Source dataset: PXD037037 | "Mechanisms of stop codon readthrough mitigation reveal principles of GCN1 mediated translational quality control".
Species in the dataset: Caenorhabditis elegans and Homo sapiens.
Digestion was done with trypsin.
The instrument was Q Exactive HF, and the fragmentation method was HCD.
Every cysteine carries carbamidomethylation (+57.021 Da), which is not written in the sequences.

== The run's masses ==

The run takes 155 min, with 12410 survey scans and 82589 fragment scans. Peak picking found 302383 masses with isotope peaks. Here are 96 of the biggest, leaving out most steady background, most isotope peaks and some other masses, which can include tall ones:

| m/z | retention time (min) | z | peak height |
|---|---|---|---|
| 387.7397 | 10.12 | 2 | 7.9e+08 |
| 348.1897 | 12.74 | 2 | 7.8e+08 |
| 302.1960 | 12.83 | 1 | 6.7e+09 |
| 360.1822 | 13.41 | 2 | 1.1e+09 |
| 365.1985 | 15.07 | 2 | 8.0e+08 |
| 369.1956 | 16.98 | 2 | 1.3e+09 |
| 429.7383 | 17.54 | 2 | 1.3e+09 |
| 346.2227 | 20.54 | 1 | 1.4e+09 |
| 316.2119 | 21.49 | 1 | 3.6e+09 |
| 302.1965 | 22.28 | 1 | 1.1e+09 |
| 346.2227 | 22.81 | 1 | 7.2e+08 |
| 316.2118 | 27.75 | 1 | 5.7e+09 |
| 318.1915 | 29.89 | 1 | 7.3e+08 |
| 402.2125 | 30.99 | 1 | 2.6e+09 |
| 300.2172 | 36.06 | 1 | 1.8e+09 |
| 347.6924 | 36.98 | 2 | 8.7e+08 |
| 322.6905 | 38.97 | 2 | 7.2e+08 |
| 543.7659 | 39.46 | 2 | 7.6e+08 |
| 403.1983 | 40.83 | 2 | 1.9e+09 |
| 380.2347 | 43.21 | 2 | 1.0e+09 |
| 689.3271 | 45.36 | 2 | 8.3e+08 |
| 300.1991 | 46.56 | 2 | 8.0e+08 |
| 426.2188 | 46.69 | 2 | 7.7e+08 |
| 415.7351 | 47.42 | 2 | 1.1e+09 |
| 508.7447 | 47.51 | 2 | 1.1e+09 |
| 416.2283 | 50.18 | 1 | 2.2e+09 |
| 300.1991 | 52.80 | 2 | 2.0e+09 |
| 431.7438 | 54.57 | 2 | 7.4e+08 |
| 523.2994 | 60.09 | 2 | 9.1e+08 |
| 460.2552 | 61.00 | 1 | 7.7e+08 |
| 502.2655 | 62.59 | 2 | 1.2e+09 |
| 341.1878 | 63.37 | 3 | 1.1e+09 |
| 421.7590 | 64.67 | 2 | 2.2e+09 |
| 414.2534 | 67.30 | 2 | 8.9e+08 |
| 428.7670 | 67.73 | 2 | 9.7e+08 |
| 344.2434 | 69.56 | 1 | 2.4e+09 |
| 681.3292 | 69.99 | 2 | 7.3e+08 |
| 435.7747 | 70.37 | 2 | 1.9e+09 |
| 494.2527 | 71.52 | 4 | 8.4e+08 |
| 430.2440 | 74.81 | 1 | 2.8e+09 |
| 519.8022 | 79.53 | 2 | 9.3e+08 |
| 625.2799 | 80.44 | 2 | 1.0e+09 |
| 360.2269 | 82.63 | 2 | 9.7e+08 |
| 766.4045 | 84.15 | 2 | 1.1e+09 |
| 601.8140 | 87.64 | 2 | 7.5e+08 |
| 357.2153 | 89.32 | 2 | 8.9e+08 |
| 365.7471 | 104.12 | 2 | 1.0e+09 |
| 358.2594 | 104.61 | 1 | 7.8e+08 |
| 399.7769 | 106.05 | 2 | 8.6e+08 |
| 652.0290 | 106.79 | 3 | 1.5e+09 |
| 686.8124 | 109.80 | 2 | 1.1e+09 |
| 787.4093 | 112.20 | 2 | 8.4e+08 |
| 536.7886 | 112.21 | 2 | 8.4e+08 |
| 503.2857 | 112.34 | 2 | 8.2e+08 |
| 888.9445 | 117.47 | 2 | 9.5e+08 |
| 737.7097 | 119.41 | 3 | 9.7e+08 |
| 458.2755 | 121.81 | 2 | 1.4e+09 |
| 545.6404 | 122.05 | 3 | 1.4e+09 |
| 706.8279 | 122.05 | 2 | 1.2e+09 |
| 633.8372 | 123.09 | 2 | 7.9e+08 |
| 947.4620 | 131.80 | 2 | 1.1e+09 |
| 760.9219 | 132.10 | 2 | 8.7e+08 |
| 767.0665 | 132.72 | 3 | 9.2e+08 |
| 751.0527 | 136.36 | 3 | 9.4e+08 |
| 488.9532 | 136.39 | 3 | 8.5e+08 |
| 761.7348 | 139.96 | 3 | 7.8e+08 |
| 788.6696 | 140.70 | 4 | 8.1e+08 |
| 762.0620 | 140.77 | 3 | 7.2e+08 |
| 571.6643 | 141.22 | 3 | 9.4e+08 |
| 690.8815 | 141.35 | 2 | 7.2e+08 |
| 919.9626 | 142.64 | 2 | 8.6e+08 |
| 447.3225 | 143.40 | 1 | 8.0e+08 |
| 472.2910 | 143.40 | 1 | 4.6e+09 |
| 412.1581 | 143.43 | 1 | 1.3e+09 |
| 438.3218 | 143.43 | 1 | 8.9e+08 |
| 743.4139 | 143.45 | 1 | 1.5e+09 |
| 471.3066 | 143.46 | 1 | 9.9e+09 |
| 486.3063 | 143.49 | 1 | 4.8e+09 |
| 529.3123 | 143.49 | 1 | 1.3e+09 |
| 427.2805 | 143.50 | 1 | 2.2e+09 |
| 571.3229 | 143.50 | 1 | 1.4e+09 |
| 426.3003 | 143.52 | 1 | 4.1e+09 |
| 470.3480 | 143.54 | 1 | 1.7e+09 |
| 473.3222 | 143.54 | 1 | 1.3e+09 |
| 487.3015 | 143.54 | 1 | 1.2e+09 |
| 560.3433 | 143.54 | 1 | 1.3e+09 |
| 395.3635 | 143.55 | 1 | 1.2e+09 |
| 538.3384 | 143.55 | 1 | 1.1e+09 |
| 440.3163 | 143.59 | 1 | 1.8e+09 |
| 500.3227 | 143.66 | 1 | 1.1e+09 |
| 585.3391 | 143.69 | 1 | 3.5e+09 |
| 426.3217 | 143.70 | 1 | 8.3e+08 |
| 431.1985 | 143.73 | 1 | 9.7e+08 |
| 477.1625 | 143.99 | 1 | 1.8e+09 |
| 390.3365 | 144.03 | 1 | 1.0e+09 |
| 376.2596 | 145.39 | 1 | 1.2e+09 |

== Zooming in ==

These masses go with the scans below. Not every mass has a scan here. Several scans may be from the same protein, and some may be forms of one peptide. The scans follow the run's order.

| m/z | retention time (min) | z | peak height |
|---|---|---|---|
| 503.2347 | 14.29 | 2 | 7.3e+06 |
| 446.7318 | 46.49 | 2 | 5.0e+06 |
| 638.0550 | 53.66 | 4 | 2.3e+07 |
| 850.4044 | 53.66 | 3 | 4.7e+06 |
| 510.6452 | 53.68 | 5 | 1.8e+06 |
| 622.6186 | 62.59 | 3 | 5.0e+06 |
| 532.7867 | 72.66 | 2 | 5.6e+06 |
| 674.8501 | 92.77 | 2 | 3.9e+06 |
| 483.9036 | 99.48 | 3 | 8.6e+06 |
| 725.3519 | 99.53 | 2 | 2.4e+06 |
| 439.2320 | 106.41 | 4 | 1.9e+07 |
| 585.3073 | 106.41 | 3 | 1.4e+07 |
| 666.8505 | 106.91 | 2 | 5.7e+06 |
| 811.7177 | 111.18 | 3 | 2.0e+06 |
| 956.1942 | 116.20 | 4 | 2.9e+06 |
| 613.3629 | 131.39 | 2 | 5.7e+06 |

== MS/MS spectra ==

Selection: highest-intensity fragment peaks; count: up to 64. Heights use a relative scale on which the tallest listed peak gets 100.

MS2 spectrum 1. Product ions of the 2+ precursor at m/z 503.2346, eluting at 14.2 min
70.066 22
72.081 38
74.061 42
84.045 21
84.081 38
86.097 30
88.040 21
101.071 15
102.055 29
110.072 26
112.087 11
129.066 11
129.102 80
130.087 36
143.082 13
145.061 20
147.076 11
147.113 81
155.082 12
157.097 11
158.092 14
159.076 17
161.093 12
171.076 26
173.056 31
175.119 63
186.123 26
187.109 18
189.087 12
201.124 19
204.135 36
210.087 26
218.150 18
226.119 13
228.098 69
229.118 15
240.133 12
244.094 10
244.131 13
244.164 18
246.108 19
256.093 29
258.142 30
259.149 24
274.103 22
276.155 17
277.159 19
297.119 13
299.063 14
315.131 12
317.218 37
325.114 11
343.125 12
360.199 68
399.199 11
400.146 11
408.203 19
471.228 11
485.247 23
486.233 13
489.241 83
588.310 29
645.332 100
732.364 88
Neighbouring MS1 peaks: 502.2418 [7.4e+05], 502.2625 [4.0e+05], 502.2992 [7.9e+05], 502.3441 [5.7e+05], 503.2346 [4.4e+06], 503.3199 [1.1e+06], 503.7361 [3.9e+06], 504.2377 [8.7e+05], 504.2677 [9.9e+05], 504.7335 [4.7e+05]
Ions assigned:
72.08  immonium V
74.06  immonium T
84.05  immonium E-H2O
88.04  a1
101.07  immonium Q
102.06  immonium E
112.09  immonium R-NH3
145.06  a2
158.09  y1-NH3
173.06  b2
175.12  y1
226.12  SGV-H2O internal
244.13  SGV internal
246.11  a3
256.09  b3-H2O
274.10  b3
297.12  EGQ-H2O internal
315.13  EGQ internal
343.13  b4-H2O
360.20  y3
400.15  b5-H2O
408.20  y8-H2O²⁺
471.23  y4-H2O
489.24  y4
588.31  y5
645.33  y6
732.36  y7
Best match: DGTSGVEGQR, near certain
From: CLE-1C protein (cle-1, G5EDQ4)

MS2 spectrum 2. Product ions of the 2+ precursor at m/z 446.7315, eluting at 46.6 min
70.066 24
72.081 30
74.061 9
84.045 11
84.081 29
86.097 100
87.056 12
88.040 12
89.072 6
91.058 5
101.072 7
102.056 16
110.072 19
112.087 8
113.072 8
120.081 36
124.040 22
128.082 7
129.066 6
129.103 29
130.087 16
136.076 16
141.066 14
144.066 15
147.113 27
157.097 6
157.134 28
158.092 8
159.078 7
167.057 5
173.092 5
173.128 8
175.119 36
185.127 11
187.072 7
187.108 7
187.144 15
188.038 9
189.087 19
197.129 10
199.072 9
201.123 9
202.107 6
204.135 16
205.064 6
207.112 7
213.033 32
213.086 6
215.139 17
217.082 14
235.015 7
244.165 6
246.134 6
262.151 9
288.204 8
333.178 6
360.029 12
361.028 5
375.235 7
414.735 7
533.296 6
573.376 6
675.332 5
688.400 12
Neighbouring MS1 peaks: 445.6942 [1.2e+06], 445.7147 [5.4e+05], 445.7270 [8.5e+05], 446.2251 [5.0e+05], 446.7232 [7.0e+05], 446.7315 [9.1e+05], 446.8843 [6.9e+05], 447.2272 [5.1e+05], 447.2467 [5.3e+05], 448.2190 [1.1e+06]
Ions assigned:
74.06  immonium T
86.10  immonium L/I
88.04  immonium D
112.09  immonium R-NH3
141.07  b2-CH4SO
158.09  y1-NH3
175.12  y1
205.06  b2
288.20  y2
414.74  precursor-CH4SO²⁺
573.38  y5
688.40  y6
Best match: GM[Oxidation]DTALLR, very likely
From: Uncharacterized protein (CELE_F10E7.6, Q19303)

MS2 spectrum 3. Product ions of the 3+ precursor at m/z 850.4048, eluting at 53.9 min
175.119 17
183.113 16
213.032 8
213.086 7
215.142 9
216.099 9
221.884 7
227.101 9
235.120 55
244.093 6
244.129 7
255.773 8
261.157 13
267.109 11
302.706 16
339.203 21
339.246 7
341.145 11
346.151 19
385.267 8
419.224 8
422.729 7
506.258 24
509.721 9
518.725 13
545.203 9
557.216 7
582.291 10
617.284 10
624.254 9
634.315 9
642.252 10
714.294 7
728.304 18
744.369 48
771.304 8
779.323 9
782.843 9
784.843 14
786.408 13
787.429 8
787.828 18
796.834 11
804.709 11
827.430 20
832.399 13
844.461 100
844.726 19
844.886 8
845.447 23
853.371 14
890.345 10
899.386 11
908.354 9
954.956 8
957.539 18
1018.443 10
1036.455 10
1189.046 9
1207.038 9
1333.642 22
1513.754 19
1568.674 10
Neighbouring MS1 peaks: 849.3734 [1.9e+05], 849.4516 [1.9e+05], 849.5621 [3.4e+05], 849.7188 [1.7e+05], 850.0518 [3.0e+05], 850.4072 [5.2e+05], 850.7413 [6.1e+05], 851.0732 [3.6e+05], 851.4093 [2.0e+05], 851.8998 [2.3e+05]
Ions assigned:
213.09  PD internal
216.10  QS internal
227.10  PE internal
235.12  b2
244.09  DQ internal
244.13  y2-NH3
261.16  y2
267.11  HE internal
339.20  PLQ internal
341.15  PDQ internal
346.15  b3-H2O
419.22  y4
422.73  y8²⁺
506.26  y5
509.72  b8-H2O²⁺
518.73  b8²⁺
545.20  EYDH internal
617.28  y6-NH3
634.32  y6
642.25  b5
779.32  b6
787.83  b13-H2O²⁺
796.83  b13²⁺
827.43  y8-NH3
844.46  y8
844.73  precursor-NH3³⁺
853.37  b14²⁺
890.35  b7-H2O
908.35  b7
957.54  y9
1018.44  b8-H2O
1036.46  b8
1513.75  y14
Best match: HPEYDHEKPDQSEIPLQSGTNK, near certain
From: Protein unc-87 (unc-87, P37806)

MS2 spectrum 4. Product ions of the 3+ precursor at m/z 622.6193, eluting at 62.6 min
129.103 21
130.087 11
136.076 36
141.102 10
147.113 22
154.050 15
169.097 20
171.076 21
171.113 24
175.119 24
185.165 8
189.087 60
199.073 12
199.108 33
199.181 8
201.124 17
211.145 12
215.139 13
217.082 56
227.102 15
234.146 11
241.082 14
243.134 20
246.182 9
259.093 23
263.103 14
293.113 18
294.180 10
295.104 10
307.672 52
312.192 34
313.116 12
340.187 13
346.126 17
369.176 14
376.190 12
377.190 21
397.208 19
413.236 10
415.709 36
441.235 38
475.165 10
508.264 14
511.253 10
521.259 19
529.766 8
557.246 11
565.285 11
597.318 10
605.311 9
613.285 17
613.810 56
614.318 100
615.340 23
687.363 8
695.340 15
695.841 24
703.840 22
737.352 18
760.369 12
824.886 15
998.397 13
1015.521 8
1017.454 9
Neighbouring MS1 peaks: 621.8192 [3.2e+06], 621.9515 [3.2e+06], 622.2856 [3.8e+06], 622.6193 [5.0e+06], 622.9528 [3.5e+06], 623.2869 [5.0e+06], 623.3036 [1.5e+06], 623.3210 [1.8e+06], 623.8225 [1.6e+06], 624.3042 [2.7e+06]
Ions assigned:
129.10  y1-H2O
130.09  y1-NH3
136.08  immonium Y
147.11  y1
189.09  a2
199.07  b2-H2O
217.08  b2
234.15  y2
313.12  b3-H2O
340.19  LPE internal
369.18  y6²⁺
511.25  y4
703.84  y12²⁺
737.35  y6
998.40  b9-H2O
Best match: ESNEPMRGDLPEYNSK, very likely
From: CLE-1C protein (cle-1, G5EDQ4)

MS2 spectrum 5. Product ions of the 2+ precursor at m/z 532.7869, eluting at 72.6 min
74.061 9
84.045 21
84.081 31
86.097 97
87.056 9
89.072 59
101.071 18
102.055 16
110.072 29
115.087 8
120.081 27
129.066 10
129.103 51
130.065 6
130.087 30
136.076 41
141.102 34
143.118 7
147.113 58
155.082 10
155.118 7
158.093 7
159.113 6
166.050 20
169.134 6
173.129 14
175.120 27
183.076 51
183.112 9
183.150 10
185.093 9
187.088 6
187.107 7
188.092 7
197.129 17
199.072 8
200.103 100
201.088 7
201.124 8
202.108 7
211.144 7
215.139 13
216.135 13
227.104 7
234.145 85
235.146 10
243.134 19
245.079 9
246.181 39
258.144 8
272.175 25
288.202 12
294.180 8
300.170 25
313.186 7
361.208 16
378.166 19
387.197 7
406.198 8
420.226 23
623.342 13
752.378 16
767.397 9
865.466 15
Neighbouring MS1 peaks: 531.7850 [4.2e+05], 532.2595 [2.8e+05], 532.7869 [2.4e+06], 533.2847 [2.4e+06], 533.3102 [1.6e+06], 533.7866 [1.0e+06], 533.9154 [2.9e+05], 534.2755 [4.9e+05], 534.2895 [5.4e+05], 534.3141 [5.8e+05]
Ions assigned:
84.05  immonium E-H2O
84.08  immonium K-NH3
86.10  immonium L/I
101.07  immonium Q
102.06  immonium E
129.10  y1-H2O
130.09  y1-NH3
136.08  immonium Y
147.11  y1
183.08  b2-NH3
200.10  b2
246.18  y2
313.19  b3
361.21  y3
378.17  YVD internal
406.20  LEY internal
623.34  y5
752.38  y6
865.47  y7
Best match: AQLEYVDVK, near certain
From: Uncharacterized protein (CELE_F10E7.6, Q19303)

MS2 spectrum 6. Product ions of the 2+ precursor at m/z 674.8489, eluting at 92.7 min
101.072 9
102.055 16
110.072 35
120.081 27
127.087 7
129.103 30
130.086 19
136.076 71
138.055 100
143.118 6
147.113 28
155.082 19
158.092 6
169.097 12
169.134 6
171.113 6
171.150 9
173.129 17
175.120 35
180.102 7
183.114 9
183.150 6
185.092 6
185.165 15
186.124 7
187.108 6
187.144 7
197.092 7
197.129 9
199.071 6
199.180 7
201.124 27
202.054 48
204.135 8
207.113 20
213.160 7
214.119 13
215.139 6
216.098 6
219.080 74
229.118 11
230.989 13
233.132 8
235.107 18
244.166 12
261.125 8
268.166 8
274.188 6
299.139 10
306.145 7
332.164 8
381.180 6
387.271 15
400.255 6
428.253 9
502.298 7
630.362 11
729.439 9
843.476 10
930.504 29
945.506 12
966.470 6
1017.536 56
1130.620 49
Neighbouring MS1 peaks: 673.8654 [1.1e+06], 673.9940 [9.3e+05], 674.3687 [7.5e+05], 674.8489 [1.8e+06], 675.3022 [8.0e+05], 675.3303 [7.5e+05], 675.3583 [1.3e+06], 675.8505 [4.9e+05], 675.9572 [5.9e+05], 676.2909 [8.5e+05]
Ions assigned:
101.07  immonium Q
155.08  b2-CH4SO
158.09  y1-NH3
175.12  y1
219.08  b2
268.17  b3-CH4SO
274.19  y2
332.16  b3
387.27  y3
502.30  y4
630.36  y5
843.48  y7
930.50  y8
1017.54  y9
1130.62  y10
Best match: AM[Oxidation]LSSNVQDLVR, near certain
From: CLE-1C protein (cle-1, G5EDQ4)

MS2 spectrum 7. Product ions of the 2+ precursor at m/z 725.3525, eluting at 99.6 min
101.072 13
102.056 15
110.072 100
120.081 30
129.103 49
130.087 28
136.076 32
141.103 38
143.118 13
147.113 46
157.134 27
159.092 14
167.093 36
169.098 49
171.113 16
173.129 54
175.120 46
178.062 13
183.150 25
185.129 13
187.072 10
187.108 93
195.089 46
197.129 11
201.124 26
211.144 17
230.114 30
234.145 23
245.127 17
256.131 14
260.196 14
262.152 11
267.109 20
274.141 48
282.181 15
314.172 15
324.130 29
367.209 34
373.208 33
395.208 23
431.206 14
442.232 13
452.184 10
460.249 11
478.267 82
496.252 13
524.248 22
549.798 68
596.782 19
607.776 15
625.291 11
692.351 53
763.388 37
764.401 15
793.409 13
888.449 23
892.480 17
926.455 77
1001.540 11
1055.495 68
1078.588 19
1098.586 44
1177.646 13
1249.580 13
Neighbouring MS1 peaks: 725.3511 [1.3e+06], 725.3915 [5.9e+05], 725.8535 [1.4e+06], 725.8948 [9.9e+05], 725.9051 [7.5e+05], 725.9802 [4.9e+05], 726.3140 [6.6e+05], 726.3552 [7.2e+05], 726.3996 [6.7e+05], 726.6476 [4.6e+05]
Ions assigned:
102.06  immonium E
110.07  immonium H
120.08  immonium F
136.08  immonium Y
159.09  immonium W
173.13  a2
175.12  y1
201.12  b2
245.13  y2-NH3
262.15  y2
324.13  GHE internal
367.21  a4
395.21  b4
431.21  y3-NH3
496.25  a5
524.25  b5
596.78  y9²⁺
625.29  y10²⁺
692.35  y5
763.39  y6
926.46  y7
1055.50  y8
1249.58  y10
Best match: SLGHEYAPFWSR, near certain
From: Uncharacterized protein (tag-18, Q22508)

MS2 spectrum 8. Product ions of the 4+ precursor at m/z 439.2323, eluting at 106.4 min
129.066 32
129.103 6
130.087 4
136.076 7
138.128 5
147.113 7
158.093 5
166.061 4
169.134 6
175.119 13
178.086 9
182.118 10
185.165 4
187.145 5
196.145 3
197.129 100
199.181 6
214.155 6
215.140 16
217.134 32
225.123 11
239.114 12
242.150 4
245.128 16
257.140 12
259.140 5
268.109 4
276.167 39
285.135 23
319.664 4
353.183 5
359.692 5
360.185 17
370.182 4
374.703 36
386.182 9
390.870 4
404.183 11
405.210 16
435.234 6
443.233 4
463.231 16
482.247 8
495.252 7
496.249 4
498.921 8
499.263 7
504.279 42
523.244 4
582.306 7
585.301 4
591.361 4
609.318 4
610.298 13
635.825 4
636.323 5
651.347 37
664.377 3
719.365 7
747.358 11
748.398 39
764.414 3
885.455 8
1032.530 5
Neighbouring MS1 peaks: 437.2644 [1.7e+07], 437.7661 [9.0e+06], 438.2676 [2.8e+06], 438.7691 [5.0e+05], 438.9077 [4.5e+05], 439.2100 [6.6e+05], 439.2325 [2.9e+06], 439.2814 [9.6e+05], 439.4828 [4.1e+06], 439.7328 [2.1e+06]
Ions assigned:
158.09  y1-NH3
175.12  y1
215.14  a2
225.12  b2-H2O
259.14  y2-NH3
276.17  y2
353.18  b3-H2O
374.70  y6²⁺
386.18  THF internal
405.21  y3
435.23  b7²⁺
443.23  y7²⁺
495.25  b8-NH3²⁺
504.28  y4
523.24  THFH internal
585.30  y9²⁺
635.83  y10²⁺
636.32  y10²⁺ isotope
651.35  y5
748.40  y6
885.46  y7
1032.53  y8
Best match: EIQLTHFHPFVETR, near certain
From: CLE-1C protein (cle-1, G5EDQ4)

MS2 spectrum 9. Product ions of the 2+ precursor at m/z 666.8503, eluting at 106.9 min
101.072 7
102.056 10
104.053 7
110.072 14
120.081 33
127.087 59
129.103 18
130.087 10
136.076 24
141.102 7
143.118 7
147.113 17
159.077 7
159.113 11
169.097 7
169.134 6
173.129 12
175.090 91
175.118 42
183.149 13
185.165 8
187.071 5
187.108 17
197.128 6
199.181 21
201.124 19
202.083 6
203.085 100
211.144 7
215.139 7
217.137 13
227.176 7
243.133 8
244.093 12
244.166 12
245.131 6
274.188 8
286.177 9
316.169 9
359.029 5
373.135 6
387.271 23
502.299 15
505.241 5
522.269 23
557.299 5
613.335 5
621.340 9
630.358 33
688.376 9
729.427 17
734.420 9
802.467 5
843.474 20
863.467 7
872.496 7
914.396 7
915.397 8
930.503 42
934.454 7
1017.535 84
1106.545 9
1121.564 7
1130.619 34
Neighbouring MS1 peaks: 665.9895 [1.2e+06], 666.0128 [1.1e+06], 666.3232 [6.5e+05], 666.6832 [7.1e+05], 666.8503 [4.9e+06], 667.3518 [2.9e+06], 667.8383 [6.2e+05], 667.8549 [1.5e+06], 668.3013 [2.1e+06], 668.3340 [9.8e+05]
Relative to scan 6, the neutral mass is about 16.00 Da lighter. Shared peaks include scan 6's y2, y3, y4, y5, y7, y8, y9 and y10. Moved by the same mass: that scan's b2 to 203.09, b3 to 316.17.
Ions assigned:
101.07  immonium Q
104.05  immonium M
173.13  LS-CO internal
175.09  a2
175.12  y1
201.12  LS internal
202.08  SN internal
203.09  b2
217.14  ML-CO internal
244.09  QD internal
245.13  ML internal
274.19  y2
316.17  b3
387.27  y3
502.30  y4
557.30  y10-NH3²⁺
613.34  y5-NH3
630.36  y5
729.43  y6
843.47  y7
930.50  y8
1017.54  y9
1130.62  y10
Best match: AMLSSNVQDLVR, near certain
From: CLE-1C protein (cle-1, G5EDQ4)

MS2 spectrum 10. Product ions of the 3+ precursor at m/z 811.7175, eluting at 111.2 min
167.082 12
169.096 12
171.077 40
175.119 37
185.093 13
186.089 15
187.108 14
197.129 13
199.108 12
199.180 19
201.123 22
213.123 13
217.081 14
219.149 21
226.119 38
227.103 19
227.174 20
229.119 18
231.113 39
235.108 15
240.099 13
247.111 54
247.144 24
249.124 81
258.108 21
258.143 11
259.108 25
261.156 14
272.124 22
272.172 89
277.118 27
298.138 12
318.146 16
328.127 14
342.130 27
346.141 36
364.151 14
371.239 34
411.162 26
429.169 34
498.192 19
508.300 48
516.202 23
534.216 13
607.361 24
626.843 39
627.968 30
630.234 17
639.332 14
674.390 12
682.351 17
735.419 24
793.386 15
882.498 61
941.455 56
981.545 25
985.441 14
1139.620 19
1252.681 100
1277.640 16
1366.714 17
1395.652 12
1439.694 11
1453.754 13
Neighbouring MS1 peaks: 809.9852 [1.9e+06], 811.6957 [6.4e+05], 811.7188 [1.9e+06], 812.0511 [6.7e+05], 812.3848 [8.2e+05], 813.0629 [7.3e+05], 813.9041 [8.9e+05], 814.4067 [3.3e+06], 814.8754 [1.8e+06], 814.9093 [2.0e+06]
Ions assigned:
167.08  SP-H2O internal
171.08  P[Oxidation]G internal
175.12  y1
185.09  SP internal
197.13  VP internal
199.11  PE-CO internal
201.12  TV internal
219.15  VF-CO internal
227.10  PE internal
235.11  FS internal
247.14  VF internal
249.12  a2
258.14  GTV internal
259.11  b2-H2O
272.12  P[Oxidation]GT internal
272.17  y2
277.12  b2
342.13  PED internal
346.14  b3-H2O
364.15  b3
371.24  y3
508.30  y4
534.22  b5-H2O
607.36  y5
626.84  y11²⁺
630.23  PEDSSN internal
735.42  y6
882.50  y7
941.46  y17²⁺
981.55  y8
1139.62  y10
1252.68  y11
1366.71  y12
1453.75  y13
Best match: EFSTSPEDSSNP[Oxidation]GTVFQVHVPR, very likely
From: CLE-1C protein (cle-1, G5EDQ4)

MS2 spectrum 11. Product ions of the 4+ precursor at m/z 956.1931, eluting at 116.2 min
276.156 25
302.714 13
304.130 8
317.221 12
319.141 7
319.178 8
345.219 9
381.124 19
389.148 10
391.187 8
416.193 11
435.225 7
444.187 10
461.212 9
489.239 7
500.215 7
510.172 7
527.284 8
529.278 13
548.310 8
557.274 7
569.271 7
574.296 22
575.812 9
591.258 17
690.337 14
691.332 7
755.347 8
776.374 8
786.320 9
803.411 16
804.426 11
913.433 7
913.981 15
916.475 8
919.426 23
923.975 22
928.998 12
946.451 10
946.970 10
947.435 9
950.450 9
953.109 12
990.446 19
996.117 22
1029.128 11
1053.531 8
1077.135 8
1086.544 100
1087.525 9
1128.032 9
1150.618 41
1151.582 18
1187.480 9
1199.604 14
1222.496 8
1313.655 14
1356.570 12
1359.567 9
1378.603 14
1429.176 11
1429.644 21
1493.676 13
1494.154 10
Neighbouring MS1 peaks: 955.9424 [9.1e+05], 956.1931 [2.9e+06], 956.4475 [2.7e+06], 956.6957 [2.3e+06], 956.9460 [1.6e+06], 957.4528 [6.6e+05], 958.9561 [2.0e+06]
Ions assigned:
276.16  y2
381.12  GYC internal
389.15  CVE internal
391.19  y3
527.28  y9²⁺
575.81  y10²⁺
591.26  y5
690.34  y6
803.41  y7
919.43  y25³⁺
946.45  b8-H2O
950.45  y16²⁺
953.11  y26³⁺
996.12  y27³⁺
1029.13  y28³⁺
1128.03  y19²⁺
1150.62  y10
1429.18  y26²⁺
1493.68  y27²⁺
Best match: ILEGYCVETGGGQSDFHANESYQQPHLIVAEDEK isolated at M+1, very likely
From: SH3 domain-containing protein (pix-1, Q21430)

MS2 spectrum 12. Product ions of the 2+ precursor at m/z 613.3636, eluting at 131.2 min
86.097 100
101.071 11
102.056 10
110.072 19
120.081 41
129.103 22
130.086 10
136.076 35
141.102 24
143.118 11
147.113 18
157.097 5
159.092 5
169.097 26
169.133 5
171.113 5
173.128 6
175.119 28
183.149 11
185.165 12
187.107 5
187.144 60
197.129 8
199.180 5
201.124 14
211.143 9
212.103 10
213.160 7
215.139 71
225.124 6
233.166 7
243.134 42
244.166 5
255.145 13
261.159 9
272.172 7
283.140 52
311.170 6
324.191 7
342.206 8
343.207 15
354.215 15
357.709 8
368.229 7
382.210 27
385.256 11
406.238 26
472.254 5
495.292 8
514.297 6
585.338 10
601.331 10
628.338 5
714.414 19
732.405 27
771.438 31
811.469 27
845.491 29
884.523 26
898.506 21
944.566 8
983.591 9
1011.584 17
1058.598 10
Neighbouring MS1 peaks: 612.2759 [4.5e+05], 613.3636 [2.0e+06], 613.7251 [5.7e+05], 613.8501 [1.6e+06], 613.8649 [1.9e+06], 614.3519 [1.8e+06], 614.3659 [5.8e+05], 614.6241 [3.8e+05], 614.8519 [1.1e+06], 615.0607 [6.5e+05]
Ions assigned:
86.10  immonium L/I
102.06  a1
175.12  y1
215.14  a2
225.12  b2-H2O
243.13  b2
324.19  b3-H2O
342.21  b3
357.71  y6²⁺
368.23  y3-NH3
385.26  y3
514.30  y4
601.33  y5
714.41  y6
771.44  y7
884.52  y8
983.59  y9
Best match: ELVLGLSEPLR, near certain
From: SH3 domain-containing protein (pix-1, Q21430)

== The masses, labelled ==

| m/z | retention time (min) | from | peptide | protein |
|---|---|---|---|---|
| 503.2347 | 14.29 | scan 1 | DGTSGVEGQR | cle-1 |
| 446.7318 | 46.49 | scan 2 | GM[Oxidation]DTALLR | Uncharacterized protein (Q19303) |
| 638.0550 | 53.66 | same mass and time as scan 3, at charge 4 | HPEYDHEKPDQSEIPLQSGTNK | unc-87 |
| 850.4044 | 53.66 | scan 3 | HPEYDHEKPDQSEIPLQSGTNK | unc-87 |
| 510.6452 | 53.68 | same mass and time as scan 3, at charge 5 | HPEYDHEKPDQSEIPLQSGTNK | unc-87 |
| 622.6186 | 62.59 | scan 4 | ESNEPMRGDLPEYNSK | cle-1 |
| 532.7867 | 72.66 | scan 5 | AQLEYVDVK | Uncharacterized protein (Q19303) |
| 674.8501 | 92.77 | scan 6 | AM[Oxidation]LSSNVQDLVR | cle-1 |
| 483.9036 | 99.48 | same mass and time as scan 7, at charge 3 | SLGHEYAPFWSR | tag-18 |
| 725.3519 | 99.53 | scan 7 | SLGHEYAPFWSR | tag-18 |
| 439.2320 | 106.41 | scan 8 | EIQLTHFHPFVETR | cle-1 |
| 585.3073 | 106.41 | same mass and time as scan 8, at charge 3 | EIQLTHFHPFVETR | cle-1 |
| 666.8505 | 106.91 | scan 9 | AMLSSNVQDLVR | cle-1 |
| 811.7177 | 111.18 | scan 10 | EFSTSPEDSSNP[Oxidation]GTVFQVHVPR | cle-1 |
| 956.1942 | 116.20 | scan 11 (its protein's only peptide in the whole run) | ILEGYCVETGGGQSDFHANESYQQPHLIVAEDEK isolated at M+1 | pix-1 (rests on one peptide) |
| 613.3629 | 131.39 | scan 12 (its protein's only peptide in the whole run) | ELVLGLSEPLR | pix-1 (rests on one peptide) |

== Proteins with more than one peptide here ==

- Scans 1, 4, 6, 8, 9 and 10: 5 peptides of CLE-1C protein (cle-1, G5EDQ4). These scans cover residues 45-66, 267-276, 313-328, 404-417 and 503-514 of its 650 residues.
- Scans 2 and 5: 2 peptides of Uncharacterized protein (CELE_F10E7.6, Q19303). These scans cover residues 115-131 of its 153 residues.
- Scans 11 and 12: 2 peptides of SH3 domain-containing protein (pix-1, Q21430). These scans cover residues 216-226 and 531-564 of its 646 residues.